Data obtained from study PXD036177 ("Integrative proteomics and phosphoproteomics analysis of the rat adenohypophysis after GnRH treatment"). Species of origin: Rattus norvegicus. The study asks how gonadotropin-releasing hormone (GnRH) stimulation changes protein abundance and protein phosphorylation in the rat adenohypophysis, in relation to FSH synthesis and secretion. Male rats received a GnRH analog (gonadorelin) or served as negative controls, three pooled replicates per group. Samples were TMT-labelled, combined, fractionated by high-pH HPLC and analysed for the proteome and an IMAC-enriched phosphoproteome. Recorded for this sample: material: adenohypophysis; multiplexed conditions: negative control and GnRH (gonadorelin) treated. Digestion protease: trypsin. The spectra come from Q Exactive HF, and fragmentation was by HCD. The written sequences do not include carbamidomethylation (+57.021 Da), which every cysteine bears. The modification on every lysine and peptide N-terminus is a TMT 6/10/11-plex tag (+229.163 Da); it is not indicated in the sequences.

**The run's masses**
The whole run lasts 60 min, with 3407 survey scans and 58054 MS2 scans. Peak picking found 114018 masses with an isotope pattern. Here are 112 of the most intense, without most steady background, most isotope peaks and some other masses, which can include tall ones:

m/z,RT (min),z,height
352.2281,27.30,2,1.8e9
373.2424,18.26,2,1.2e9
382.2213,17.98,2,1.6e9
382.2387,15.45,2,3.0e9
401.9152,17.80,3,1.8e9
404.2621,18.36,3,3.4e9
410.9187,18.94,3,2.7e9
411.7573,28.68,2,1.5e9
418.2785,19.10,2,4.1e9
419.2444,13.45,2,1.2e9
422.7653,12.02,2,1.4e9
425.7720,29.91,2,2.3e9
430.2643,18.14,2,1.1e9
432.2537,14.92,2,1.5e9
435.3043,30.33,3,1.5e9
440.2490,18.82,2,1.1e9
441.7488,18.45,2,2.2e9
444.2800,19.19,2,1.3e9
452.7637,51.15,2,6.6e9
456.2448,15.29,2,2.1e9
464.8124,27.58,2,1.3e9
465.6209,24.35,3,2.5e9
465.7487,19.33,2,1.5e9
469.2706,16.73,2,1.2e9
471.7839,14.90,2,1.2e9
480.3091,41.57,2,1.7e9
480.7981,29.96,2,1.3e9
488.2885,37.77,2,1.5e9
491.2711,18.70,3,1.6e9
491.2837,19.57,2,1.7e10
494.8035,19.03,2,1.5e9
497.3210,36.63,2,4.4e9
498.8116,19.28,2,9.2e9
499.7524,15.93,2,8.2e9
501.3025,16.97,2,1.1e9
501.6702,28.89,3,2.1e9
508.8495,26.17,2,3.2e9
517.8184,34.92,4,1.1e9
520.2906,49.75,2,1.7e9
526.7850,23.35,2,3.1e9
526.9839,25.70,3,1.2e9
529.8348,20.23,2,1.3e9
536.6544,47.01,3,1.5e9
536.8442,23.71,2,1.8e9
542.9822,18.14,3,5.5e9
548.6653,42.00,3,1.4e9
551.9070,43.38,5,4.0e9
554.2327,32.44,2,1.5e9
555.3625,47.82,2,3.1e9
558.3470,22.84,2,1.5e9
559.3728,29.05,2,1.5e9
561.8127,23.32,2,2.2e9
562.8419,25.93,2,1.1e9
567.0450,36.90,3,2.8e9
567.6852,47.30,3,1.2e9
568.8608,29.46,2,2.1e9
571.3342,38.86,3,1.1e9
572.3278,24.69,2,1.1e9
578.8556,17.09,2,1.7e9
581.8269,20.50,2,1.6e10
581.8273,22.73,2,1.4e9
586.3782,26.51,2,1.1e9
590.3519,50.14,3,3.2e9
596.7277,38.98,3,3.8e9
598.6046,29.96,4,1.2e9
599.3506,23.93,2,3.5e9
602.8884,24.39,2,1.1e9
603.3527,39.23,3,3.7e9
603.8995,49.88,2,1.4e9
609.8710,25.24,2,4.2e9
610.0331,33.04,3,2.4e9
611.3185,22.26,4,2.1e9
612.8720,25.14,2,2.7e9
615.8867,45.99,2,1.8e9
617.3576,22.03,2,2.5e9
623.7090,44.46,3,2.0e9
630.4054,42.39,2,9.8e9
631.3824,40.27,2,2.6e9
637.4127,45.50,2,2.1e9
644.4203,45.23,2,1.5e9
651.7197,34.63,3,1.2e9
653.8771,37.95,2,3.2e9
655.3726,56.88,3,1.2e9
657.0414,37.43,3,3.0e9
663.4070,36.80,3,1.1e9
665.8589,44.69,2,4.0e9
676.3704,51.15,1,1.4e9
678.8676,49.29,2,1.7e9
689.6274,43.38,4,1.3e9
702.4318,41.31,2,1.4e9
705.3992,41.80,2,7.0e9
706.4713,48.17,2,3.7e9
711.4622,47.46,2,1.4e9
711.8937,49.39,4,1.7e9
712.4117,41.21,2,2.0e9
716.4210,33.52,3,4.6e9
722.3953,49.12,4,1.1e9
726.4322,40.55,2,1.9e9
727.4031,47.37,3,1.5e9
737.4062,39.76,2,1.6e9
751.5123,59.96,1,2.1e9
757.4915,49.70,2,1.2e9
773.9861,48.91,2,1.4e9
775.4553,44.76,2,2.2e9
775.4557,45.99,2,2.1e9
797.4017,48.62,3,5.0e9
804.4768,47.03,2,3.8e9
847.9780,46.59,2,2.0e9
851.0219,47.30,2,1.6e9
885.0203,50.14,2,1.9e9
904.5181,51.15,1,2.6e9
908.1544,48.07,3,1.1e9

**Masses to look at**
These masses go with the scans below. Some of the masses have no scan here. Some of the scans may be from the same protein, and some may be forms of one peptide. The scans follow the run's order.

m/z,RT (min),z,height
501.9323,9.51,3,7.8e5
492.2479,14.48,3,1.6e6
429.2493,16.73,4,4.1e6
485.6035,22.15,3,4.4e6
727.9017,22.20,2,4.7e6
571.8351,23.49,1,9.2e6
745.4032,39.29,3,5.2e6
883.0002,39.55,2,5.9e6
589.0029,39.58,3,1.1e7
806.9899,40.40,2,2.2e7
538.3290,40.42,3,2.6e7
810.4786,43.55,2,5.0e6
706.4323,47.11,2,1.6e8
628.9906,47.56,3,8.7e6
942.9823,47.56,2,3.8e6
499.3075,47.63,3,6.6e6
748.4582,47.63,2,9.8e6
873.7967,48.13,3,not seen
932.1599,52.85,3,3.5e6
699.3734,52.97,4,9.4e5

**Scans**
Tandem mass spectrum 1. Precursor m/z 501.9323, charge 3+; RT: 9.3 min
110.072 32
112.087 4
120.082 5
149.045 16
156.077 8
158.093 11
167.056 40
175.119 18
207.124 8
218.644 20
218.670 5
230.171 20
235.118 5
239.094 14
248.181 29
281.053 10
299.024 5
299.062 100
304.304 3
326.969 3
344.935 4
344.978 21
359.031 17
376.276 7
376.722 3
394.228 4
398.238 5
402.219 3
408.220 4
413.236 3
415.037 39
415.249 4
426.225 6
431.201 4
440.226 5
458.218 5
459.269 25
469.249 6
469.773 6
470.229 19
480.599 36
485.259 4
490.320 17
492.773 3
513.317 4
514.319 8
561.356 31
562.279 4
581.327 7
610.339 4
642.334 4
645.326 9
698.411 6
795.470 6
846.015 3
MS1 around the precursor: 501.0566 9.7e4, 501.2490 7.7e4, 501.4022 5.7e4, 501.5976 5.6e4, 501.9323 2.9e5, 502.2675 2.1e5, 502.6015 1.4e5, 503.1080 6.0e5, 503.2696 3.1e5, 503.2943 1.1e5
Sequence: ANM(ox)M(ox)PHANK
Estimated probability: 99%
Protein: Apolipoprotein A-IV (Apoa4, P02651)
Fragment annotation:
- 376.276: y1
- 490.320: y2
- 561.356: y3
- 698.411: y4
- 795.470: y5
- 398.238: y5^2
- 415.249: b2
- 562.279: b3
- 645.326: b4-CH4SO
- 480.599: prec-CH4SO^3
- 110.072: imm(H)
- 230.171: intact tag

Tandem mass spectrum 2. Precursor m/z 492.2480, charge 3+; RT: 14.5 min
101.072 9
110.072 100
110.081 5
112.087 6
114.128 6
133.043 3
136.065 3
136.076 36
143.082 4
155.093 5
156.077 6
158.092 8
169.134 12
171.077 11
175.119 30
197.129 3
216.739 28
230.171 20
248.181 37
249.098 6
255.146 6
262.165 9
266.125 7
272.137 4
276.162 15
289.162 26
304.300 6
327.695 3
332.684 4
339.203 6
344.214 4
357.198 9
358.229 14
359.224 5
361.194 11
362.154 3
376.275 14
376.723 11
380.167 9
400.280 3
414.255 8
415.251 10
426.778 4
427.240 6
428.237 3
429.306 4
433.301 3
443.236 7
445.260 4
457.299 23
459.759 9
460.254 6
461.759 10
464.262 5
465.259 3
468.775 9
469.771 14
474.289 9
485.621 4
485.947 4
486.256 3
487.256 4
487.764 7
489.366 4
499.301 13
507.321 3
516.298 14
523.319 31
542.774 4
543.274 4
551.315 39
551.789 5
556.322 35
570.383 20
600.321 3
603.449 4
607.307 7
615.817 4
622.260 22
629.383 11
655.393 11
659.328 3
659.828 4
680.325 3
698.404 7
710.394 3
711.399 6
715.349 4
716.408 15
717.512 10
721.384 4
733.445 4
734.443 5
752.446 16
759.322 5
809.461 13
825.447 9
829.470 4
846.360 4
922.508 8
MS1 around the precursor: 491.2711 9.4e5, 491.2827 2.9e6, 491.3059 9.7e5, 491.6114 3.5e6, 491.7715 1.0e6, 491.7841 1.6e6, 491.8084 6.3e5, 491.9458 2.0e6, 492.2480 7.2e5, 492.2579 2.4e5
Sequence: NATLSHMSDNR
Estimated probability: 99%
Protein: Similar to CG31653-PA, isoform CRA_a (Bltp3b, A6IFS5)
Fragment annotation:
- 175.119: y1
- 289.162: y2
- 622.260: y5
- 759.322: y6
- 380.167: y6^2
- 846.360: y7
- 344.214: b1
- 415.251: b2
- 516.298: b3
- 629.383: b4
- 716.408: b5
- 427.240: b6^2
- 158.092: y1-NH3
- 272.137: y2-NH3
- 698.404: b5-H2O
- 110.072: imm(H)
- 112.087: imm(R-NH3)
- 230.171: intact tag

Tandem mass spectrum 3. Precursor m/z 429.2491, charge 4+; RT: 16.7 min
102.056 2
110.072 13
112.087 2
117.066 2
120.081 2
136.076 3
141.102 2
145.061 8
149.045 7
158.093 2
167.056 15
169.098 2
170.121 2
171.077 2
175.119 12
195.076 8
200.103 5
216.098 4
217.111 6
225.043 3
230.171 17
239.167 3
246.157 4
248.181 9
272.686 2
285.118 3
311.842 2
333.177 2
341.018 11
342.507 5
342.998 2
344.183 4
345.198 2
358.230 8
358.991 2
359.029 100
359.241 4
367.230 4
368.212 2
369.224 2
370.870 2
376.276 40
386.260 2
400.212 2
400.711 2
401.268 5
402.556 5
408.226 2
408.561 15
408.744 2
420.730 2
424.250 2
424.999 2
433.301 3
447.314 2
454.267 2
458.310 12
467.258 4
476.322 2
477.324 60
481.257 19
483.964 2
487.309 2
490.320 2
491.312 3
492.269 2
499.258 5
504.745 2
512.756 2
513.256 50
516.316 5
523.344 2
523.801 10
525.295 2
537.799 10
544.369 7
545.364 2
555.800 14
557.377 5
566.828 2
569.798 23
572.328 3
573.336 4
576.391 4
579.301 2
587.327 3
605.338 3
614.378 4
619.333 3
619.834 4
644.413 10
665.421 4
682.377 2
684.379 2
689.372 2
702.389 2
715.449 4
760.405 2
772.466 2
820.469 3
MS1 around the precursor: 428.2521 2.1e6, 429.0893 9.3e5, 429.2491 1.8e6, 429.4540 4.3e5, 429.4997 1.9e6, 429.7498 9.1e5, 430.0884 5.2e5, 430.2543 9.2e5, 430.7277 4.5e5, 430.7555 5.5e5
Sequence: EM(ox)HRPELVTK
Estimated probability: 90%
Protein: N-alpha-acetyltransferase 25, NatB auxiliary subunit (Naa25, Q6QI44)
Fragment annotation:
- 376.276: y1
- 477.324: y2
- 239.167: y2^2
- 576.391: y3
- 400.212: b4^2
- 513.256: b6^2
- 342.507: b6^3
- 569.798: b7^2
- 619.333: b8^2
- 504.745: b6-NH3^2
- 102.056: imm(E)
- 110.072: imm(H)
- 112.087: imm(R-NH3)
- 230.171: intact tag
- 400.711: b4^2 iso1
- 619.834: b8^2 iso1

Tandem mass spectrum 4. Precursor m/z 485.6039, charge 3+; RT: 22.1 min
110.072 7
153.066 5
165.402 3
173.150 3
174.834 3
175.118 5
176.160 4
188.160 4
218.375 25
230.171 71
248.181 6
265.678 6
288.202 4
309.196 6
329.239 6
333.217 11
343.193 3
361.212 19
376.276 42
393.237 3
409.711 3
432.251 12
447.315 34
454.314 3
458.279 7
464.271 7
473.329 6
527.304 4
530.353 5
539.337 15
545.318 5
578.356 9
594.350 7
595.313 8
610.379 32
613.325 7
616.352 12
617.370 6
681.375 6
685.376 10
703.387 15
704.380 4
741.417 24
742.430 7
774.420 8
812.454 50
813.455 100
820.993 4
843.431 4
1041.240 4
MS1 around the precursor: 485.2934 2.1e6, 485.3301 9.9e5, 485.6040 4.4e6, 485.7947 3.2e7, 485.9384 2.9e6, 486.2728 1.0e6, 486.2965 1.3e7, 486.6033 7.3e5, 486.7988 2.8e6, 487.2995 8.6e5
Sequence: LDSASASM(ox)AK
Estimated probability: 99%
Protein: Long-chain specific acyl-CoA dehydrogenase, mitochondrial (Acadl, P15650)
Fragment annotation:
- 376.276: y1
- 447.315: y2
- 594.350: y3
- 681.375: y4
- 458.279: b2
- 545.318: b3
- 616.352: b4
- 703.387: b5
- 774.420: b6
- 530.353: y3-CH4SO
- 527.304: b3-H2O
- 685.376: b5-H2O
- 843.431: b7-H2O
- 464.271: prec-CH4SO^3
- 230.171: intact tag

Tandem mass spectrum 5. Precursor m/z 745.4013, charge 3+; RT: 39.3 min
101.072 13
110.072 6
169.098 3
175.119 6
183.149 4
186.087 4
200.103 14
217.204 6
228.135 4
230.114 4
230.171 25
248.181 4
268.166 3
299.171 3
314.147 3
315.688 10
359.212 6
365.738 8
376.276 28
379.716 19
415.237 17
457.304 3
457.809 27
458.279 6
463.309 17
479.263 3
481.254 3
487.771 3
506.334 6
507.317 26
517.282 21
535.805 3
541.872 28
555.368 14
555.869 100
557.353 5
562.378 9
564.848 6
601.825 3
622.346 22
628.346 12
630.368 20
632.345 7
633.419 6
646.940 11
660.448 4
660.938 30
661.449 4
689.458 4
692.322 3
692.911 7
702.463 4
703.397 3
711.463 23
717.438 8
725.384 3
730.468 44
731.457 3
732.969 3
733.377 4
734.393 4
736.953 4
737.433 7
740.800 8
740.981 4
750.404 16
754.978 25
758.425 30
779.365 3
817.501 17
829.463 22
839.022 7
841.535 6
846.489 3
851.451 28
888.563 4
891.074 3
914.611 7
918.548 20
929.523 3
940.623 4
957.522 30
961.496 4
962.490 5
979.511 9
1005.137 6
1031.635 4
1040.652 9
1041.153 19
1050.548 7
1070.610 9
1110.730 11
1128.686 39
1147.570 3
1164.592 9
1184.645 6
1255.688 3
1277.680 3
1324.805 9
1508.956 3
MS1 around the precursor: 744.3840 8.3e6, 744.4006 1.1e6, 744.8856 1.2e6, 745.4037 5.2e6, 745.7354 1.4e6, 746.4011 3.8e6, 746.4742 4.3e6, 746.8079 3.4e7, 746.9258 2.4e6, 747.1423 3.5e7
Sequence: ATDLQAQINAQTQDMK
Estimated probability: 99%
Protein: Apolipoprotein A-IV (Apoa4, P02651)
Fragment annotation:
- 376.276: y1
- 507.317: y2
- 622.346: y3
- 750.404: y4
- 851.451: y5
- 979.511: y6
- 1050.548: y7
- 1164.592: y8
- 1277.680: y9
- 517.282: b3
- 630.368: b4
- 758.425: b5
- 829.463: b6
- 957.522: b7
- 1070.610: b8
- 1184.645: b9
- 1255.688: b10
- 733.377: y4-NH3
- 961.496: y6-H2O
- 962.490: y6-NH3
- 481.254: y6-H2O^2
- 1147.570: y8-NH3
- 929.523: a7
- 299.171: int INA
- 314.147: int NAQ
- 101.072: imm(Q)
- 230.171: intact tag

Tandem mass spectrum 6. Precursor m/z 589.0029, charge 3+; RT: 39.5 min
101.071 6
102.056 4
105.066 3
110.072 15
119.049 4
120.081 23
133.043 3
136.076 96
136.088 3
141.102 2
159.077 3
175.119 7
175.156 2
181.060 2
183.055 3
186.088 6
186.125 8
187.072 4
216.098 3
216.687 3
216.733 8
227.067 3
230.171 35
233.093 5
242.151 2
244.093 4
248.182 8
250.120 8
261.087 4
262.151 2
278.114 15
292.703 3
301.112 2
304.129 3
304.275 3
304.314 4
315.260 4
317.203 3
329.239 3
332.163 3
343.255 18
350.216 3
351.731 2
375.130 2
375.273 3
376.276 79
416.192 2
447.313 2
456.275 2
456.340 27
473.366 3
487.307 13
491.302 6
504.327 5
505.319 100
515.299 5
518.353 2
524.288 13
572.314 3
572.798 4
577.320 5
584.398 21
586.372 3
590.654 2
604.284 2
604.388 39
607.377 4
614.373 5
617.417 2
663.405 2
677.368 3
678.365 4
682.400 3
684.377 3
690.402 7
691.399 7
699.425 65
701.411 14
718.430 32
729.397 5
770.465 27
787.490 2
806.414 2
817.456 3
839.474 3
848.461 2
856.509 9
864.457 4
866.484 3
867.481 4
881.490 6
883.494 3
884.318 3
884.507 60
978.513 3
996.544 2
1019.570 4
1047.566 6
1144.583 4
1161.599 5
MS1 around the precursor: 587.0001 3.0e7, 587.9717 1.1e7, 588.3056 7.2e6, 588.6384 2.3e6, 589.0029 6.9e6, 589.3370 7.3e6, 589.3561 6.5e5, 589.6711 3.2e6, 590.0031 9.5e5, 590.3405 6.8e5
Sequence: LLQDANYNVEK
Estimated probability: 99%
Protein: ATP-dependent clpX-like chaperone, mitochondrial (Clpx, Q5U2U0)
Fragment annotation:
- 376.276: y1
- 505.319: y2
- 604.388: y3
- 718.430: y4
- 881.490: y5
- 343.255: b1
- 456.340: b2
- 584.398: b3
- 699.425: b4
- 770.465: b5
- 884.507: b6
- 1047.566: b7
- 487.307: y2-H2O
- 586.372: y3-H2O
- 701.411: y4-NH3
- 978.513: y6-NH3
- 682.400: b4-NH3
- 867.481: b6-NH3
- 1144.583: b8-NH3
- 315.260: a1
- 856.509: a6
- 1019.570: a7
- 159.077: int DA-CO
- 186.088: int AN
- 187.072: int DA
- 216.098: int QD-CO
- 242.151: int LQ
- 244.093: int QD
- 250.120: int NY-CO
- 278.114: int NY
- 301.112: int DAN
- 101.071: imm(Q)
- 102.056: imm(E)
- 136.076: imm(Y)
- 230.171: intact tag

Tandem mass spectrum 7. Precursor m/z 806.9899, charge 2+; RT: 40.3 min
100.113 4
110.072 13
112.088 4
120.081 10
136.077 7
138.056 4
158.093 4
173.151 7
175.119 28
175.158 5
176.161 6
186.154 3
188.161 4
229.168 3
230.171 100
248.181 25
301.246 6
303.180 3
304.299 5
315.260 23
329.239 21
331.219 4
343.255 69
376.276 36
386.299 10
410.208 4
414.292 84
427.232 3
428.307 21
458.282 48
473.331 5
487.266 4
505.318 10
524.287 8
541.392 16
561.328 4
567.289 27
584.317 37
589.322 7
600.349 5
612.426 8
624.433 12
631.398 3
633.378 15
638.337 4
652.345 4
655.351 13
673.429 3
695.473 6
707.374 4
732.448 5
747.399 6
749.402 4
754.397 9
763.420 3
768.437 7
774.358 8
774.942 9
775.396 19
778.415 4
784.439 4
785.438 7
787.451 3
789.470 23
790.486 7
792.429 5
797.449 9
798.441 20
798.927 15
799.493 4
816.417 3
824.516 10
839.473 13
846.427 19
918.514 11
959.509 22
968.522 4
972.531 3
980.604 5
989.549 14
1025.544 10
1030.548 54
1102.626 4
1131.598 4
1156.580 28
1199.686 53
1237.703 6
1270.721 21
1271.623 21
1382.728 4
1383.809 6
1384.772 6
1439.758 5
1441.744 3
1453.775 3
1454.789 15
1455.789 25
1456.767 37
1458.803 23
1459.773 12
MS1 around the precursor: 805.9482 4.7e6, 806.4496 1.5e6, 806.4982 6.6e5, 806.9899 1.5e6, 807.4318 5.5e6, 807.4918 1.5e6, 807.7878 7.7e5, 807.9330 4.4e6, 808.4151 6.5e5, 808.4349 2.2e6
Sequence: LAPLAEGVQEK
Estimated probability: 99%
Protein: Apolipoprotein A-IV (Apoa4, P02651)
Fragment annotation:
- 376.276: y1
- 505.318: y2
- 633.378: y3
- 732.448: y4
- 789.470: y5
- 918.514: y6
- 989.549: y7
- 1102.626: y8
- 1199.686: y9
- 600.349: y9^2
- 1270.721: y10
- 343.255: b1
- 414.292: b2
- 624.433: b4
- 695.473: b5
- 824.516: b6
- 980.604: b8
- 1237.703: b10
- 972.531: y7-NH3
- 315.260: a1
- 386.299: a2
- 230.171: intact tag
Likely interfering peptide: LDMGEALAPPSQR/2 at m/z 807.43, with y1 175.119, y2 303.180, b2 458.282, y4 487.266, y5 584.317, b3 589.322, y6 655.351, y7 768.437, y8 839.473, b6 846.427, b7 959.509, y9 968.522, y10 1025.544, b8 1030.548, y11 1156.580

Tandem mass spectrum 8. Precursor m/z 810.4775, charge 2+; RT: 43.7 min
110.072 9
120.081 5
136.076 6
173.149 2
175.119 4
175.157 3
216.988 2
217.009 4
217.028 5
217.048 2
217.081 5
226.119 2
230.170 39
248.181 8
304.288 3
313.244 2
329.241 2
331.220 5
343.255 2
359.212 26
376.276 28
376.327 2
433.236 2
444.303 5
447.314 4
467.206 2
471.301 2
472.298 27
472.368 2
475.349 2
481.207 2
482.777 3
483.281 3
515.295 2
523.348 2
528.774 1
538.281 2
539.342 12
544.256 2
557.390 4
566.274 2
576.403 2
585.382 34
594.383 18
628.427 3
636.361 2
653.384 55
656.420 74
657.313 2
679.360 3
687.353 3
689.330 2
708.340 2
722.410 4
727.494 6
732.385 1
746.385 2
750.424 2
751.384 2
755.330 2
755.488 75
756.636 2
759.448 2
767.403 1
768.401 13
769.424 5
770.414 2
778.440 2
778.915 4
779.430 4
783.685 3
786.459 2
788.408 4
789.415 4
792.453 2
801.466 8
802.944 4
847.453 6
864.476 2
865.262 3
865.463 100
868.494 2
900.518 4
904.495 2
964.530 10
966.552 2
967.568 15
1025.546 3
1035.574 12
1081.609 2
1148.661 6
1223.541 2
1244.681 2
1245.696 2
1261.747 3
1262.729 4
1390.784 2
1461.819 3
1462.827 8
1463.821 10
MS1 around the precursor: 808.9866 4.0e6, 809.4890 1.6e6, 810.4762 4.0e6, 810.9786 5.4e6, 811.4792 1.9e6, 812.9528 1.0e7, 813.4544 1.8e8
Sequence: ELLAVPN(deam)NYK
Estimated probability: 99%
Protein: Phosphoserine aminotransferase (Psat1, A0A0G2KAC0)
Fragment annotation:
- 376.276: y1
- 539.342: y2
- 653.384: y3
- 768.401: y4
- 865.463: y5
- 433.236: y5^2
- 964.530: y6
- 482.777: y6^2
- 1035.574: y7
- 1148.661: y8
- 1261.747: y9
- 359.212: b1
- 472.298: b2
- 585.382: b3
- 656.420: b4
- 755.488: b5
- 967.568: b7
- 1081.609: b8
- 1244.681: b9
- 636.361: y3-NH3
- 751.384: y4-NH3
- 331.220: a1
- 444.303: a2
- 557.390: a3
- 628.427: a4
- 727.494: a5
- 801.466: prec-H2O^2
- 136.076: imm(Y)
- 230.170: intact tag
- 483.281: y6^2 iso1

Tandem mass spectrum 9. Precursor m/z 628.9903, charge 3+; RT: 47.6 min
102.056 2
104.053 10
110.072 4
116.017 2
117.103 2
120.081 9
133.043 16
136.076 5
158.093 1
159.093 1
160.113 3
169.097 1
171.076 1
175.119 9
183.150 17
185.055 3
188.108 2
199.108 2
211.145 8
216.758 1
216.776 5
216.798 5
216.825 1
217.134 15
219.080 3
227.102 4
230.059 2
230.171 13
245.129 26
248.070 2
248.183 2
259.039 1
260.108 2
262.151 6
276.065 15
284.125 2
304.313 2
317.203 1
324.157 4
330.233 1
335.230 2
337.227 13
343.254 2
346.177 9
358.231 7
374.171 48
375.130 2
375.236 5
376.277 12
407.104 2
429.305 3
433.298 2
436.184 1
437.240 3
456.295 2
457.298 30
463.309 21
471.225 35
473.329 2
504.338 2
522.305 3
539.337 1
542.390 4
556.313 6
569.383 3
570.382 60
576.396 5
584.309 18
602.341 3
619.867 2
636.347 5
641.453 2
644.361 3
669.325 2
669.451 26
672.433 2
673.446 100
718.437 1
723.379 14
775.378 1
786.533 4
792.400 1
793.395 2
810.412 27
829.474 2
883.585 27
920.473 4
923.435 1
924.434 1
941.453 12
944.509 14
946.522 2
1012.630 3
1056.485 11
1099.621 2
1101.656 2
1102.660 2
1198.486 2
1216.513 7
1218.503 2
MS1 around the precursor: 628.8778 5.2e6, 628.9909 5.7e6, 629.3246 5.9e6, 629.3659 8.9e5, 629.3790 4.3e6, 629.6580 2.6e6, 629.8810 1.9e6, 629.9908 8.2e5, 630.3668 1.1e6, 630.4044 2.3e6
Sequence: GAVLVCDMSSNFLSR
Estimated probability: 99%
Protein: Phosphoserine aminotransferase (Psat1, A0A0G2KAC0)
Fragment annotation:
- 175.119: y1
- 262.151: y2
- 375.236: y3
- 522.305: y4
- 636.347: y5
- 723.379: y6
- 810.412: y7
- 941.453: y8
- 1056.485: y9
- 1216.513: y10
- 358.231: b2
- 457.298: b3
- 570.382: b4
- 669.451: b5
- 829.474: b6
- 944.509: b7
- 158.093: y1-NH3
- 792.400: y7-H2O
- 923.435: y8-H2O
- 924.434: y8-NH3
- 330.233: a2
- 429.305: a3
- 542.390: a4
- 641.453: a5
- 219.080: int MS
- 248.070: int CD-CO
- 260.108: int VC
- 276.065: int CD
- 407.104: int CDM
- 436.184: int SSNF
- 104.053: imm(M)
- 120.081: imm(F)
- 133.043: imm(C(cam))
- 230.171: intact tag

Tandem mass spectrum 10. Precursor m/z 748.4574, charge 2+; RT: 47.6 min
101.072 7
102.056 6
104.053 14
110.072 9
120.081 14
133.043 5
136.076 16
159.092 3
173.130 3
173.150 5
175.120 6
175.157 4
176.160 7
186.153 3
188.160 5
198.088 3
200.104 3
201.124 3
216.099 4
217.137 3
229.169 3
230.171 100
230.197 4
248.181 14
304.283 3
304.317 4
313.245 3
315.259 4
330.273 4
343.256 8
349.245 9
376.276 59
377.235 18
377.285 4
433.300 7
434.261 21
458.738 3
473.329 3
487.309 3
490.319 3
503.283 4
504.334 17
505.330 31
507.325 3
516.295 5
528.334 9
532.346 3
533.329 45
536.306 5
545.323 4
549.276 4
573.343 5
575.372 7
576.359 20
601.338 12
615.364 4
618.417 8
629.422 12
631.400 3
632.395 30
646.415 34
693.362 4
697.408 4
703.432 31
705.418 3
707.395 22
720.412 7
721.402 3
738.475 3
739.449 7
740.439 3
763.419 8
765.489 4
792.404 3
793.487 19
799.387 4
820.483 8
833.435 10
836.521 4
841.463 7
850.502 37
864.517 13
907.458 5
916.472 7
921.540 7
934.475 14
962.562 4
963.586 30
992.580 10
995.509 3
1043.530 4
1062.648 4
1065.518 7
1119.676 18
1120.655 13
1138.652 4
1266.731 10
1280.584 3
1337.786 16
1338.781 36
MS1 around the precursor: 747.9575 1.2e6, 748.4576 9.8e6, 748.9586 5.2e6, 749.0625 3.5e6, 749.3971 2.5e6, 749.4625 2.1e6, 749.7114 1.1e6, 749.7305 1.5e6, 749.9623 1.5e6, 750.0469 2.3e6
Sequence: FGVIFAGAQK
Estimated probability: 99%
Protein: Phosphoserine aminotransferase (Psat1, A0A0G2KAC0)
Fragment annotation:
- 376.276: y1
- 504.334: y2
- 575.372: y3
- 632.395: y4
- 703.432: y5
- 850.502: y6
- 963.586: y7
- 1062.648: y8
- 1119.676: y9
- 377.235: b1
- 434.261: b2
- 533.329: b3
- 646.415: b4
- 793.487: b5
- 864.517: b6
- 921.540: b7
- 992.580: b8
- 487.309: y2-NH3
- 615.364: y4-NH3
- 349.245: a1
- 505.330: a3
- 618.417: a4
- 765.489: a5
- 836.521: a6
- 739.449: prec-H2O^2
- 200.104: int AQ
- 101.072: imm(Q)
- 120.081: imm(F)
- 230.171: intact tag

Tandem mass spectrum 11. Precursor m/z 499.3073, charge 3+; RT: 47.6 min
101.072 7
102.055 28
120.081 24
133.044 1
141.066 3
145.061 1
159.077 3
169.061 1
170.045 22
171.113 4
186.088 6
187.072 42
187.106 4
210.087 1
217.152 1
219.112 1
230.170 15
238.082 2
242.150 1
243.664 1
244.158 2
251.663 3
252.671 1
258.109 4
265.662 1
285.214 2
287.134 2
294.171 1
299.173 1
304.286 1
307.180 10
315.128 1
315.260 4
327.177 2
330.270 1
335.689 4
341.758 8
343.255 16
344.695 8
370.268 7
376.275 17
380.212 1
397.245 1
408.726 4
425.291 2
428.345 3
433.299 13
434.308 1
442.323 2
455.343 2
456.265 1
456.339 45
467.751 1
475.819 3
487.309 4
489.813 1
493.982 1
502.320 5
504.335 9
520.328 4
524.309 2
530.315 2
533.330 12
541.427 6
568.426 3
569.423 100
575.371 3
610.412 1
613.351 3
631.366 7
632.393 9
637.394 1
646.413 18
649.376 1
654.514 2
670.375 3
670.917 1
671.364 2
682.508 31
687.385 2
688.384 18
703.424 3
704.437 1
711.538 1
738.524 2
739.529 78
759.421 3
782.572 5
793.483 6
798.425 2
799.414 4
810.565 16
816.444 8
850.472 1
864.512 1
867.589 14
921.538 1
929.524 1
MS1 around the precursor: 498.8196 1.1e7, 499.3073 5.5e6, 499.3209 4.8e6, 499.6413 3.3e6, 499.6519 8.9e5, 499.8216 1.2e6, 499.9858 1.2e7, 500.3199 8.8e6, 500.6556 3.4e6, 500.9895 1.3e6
The same neutral mass as scan 10, at another charge and at about the same time. The peaks in common include that scan's b5, b6, b7, y1, y2, y3, y4 and y5.
Sequence: FGVIFAGAQK
Estimated probability: 90%
Protein: Phosphoserine aminotransferase (Psat1, A0A0G2KAC0)
Fragment annotation:
- 376.275: y1
- 504.335: y2
- 252.671: y2^2
- 575.371: y3
- 632.393: y4
- 703.424: y5
- 533.330: b3
- 646.413: b4
- 793.483: b5
- 864.512: b6
- 921.538: b7
- 487.309: y2-NH3
- 244.158: y2-NH3^2
- 101.072: imm(Q)
- 120.081: imm(F)
- 230.170: intact tag

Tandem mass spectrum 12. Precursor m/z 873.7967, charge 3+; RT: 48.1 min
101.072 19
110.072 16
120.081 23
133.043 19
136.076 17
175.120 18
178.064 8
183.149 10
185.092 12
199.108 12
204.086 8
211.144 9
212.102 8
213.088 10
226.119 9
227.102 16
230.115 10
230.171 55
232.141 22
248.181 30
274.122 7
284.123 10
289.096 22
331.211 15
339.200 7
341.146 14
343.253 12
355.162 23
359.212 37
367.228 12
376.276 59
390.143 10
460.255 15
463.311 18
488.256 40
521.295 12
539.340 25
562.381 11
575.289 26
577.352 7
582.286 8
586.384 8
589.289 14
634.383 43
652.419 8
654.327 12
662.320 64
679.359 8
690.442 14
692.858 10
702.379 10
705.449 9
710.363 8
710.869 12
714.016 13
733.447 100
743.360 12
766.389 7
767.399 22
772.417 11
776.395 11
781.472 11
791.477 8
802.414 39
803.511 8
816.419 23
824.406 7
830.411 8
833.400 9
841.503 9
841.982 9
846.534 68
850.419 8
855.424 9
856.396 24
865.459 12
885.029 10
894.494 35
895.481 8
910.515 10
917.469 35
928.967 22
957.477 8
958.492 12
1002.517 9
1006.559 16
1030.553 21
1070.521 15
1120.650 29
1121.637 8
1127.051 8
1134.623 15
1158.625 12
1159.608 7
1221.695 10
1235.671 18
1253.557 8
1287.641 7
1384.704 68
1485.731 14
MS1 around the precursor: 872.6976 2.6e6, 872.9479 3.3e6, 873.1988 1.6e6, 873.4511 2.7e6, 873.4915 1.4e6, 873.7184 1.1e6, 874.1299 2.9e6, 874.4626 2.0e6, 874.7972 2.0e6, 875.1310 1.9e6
Sequence: YGALVICQTPEQITNLEEVGR
Estimated probability: 99%
Protein: Elongation factor Ts, mitochondrial (Tsfm, Q9QYU2)
Fragment annotation:
- 175.120: y1
- 232.141: y2
- 331.211: y3
- 460.255: y4
- 589.289: y5
- 702.379: y6
- 816.419: y7
- 917.469: y8
- 1030.553: y9
- 1158.625: y10
- 1287.641: y11
- 1384.704: y12
- 692.858: y12^2
- 1485.731: y13
- 521.295: b3
- 634.383: b4
- 733.447: b5
- 846.534: b6
- 1006.559: b7
- 1134.623: b8
- 1235.671: b9
- 705.449: a5
- 355.162: int PEQ
- 390.143: int CQT
- 101.072: imm(Q)
- 133.043: imm(C(cam))
- 136.076: imm(Y)
- 230.171: intact tag

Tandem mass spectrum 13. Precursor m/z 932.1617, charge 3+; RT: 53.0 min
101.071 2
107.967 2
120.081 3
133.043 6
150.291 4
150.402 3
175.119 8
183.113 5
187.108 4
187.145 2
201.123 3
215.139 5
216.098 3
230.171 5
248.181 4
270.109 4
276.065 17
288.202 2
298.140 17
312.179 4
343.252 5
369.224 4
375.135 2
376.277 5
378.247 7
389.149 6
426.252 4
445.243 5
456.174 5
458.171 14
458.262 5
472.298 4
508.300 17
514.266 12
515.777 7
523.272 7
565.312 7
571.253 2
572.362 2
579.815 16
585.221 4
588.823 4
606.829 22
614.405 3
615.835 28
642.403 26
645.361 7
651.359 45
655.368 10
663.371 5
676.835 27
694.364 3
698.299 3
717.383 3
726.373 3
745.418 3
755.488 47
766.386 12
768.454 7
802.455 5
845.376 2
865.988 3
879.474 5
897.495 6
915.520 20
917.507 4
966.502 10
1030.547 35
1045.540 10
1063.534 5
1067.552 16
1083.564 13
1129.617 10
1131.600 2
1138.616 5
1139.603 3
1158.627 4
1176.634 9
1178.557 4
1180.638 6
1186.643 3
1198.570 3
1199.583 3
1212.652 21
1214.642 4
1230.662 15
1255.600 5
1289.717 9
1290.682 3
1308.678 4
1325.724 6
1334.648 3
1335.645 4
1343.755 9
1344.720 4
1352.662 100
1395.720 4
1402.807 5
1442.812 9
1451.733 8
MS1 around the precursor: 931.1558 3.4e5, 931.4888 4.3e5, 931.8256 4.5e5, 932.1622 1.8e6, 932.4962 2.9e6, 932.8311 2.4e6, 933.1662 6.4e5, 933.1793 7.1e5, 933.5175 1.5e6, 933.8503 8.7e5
Sequence: IEGLLCDVTLVPGDGEEIFPVHR
Estimated probability: 99%
Protein: Kelch-like 9 (Drosophila) (Klhl9, B5DEL5)
Fragment annotation:
- 175.119: y1
- 312.179: y2
- 508.300: y4
- 655.368: y5
- 768.454: y6
- 897.495: y7
- 1083.564: y9
- 1255.600: y11
- 1352.662: y12
- 676.835: y12^2
- 1451.733: y13
- 726.373: y13^2
- 343.252: b1
- 472.298: b2
- 642.403: b4
- 755.488: b5
- 915.520: b6
- 1030.547: b7
- 1129.617: b8
- 1230.662: b9
- 1343.755: b10
- 1442.812: b11
- 1334.648: y12-H2O
- 1335.645: y12-NH3
- 1212.652: b9-H2O
- 1325.724: b10-H2O
- 614.405: a4
- 183.113: int VT-H2O
- 187.145: int TL-CO
- 201.123: int VT
- 215.139: int TL
- 270.109: int PGD
- 276.065: int CD
- 375.135: int CDV
- 389.149: int LCD
- 456.174: int PGDGE
- 120.081: imm(F)
- 133.043: imm(C(cam))
- 230.171: intact tag

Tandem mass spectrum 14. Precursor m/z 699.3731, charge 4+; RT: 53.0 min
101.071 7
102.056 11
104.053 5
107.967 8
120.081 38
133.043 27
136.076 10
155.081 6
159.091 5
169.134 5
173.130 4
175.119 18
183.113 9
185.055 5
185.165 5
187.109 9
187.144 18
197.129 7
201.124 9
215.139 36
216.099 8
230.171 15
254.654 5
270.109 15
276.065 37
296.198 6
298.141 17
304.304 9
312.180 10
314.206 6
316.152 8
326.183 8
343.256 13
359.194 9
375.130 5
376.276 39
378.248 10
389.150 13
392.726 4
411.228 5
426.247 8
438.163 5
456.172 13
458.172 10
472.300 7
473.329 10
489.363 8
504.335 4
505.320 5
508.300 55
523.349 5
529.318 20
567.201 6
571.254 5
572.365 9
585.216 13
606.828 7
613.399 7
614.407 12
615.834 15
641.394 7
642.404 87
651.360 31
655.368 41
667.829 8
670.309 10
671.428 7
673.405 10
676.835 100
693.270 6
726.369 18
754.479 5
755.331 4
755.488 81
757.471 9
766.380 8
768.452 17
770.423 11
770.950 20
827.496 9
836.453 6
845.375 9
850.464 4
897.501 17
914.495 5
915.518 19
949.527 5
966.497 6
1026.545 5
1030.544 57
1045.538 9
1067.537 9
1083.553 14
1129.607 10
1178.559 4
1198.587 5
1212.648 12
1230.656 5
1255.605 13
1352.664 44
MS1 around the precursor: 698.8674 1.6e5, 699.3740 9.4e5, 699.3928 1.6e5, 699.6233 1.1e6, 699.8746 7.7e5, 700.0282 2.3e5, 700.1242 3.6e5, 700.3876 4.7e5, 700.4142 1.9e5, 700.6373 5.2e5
Same neutral mass as scan 13, at another charge and at about the same time. Recurring here: scan 13's y5, y6, y7, y9, y11, y12, y12^2 and y13^2.
Sequence: IEGLLCDVTLVPGDGEEIFPVHR
Estimated probability: 99%
Protein: Kelch-like 9 (Drosophila) (Klhl9, B5DEL5)
Fragment annotation:
- 175.119: y1
- 312.180: y2
- 508.300: y4
- 254.654: y4^2
- 655.368: y5
- 768.452: y6
- 897.501: y7
- 1026.545: y8
- 1083.553: y9
- 1198.587: y10
- 1255.605: y11
- 1352.664: y12
- 676.835: y12^2
- 726.369: y13^2
- 343.256: b1
- 472.300: b2
- 529.318: b3
- 642.404: b4
- 755.488: b5
- 915.518: b6
- 1030.544: b7
- 1129.607: b8
- 1230.656: b9
- 667.829: y12-H2O^2
- 1212.648: b9-H2O
- 614.407: a4
- 155.081: int PG
- 169.134: int VP-CO
- 173.130: int VT-CO
- 183.113: int VT-H2O
- 187.144: int TL-CO
- 197.129: int VP
- 201.124: int VT
- 215.139: int TL
- 270.109: int PGD
- 276.065: int CD
- 296.198: int VTL-H2O
- 298.141: int DVT-H2O
- 314.206: int VTL
- 316.152: int DVT
- 389.150: int LCD
- 456.172: int PGDGE
- 585.216: int PGDGEE
- 102.056: imm(E)
- 120.081: imm(F)
- 133.043: imm(C(cam))
- 230.171: intact tag
Likely interfering peptide: QTITESSSLLLSQLTSLDPQGPPR/4 at m/z 700.14, with y4 426.247, b3 572.365, y6 651.360, b4 673.405, y9 966.497

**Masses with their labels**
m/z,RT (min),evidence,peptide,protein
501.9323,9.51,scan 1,ANM(ox)M(ox)PHANK,Apoa4
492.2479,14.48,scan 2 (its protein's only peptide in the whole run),NATLSHMSDNR,Bltp3b (rests on one peptide)
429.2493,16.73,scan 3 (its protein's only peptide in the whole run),EM(ox)HRPELVTK,Naa25 (rests on one peptide)
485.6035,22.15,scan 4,LDSASASM(ox)AK,Acadl
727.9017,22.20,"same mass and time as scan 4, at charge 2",LDSASASM(ox)AK,Acadl
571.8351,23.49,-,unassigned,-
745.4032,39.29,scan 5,ATDLQAQINAQTQDMK,Apoa4
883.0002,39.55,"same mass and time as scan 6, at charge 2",LLQDANYNVEK,Clpx
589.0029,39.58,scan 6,LLQDANYNVEK,Clpx
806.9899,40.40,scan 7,LAPLAEGVQEK,Apoa4
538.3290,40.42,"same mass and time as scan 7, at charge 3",LAPLAEGVQEK,Apoa4
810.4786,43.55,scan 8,ELLAVPN(deam)NYK,Psat1
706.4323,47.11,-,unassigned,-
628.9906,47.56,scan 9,GAVLVCDMSSNFLSR,Psat1
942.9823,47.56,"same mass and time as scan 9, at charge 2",GAVLVCDMSSNFLSR,Psat1
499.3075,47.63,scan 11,FGVIFAGAQK,Psat1
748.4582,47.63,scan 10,FGVIFAGAQK,Psat1
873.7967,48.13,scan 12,YGALVICQTPEQITNLEEVGR,Tsfm
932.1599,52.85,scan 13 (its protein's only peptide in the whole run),IEGLLCDVTLVPGDGEEIFPVHR,Klhl9 (rests on one peptide)
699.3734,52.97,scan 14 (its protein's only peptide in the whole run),IEGLLCDVTLVPGDGEEIFPVHR,Klhl9 (rests on one peptide)

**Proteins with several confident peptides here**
- Scans 1, 5 and 7: 3 peptides of Apolipoprotein A-IV (Apoa4, P02651). These scans cover residues 111-119, 139-154 and 223-233 of its 391 residues.
- Scans 8, 9, 10 and 11: 3 peptides of Phosphoserine aminotransferase (Psat1, A0A0G2KAC0). These scans cover residues 62-71, 170-184 and 191-200 of its 370 residues.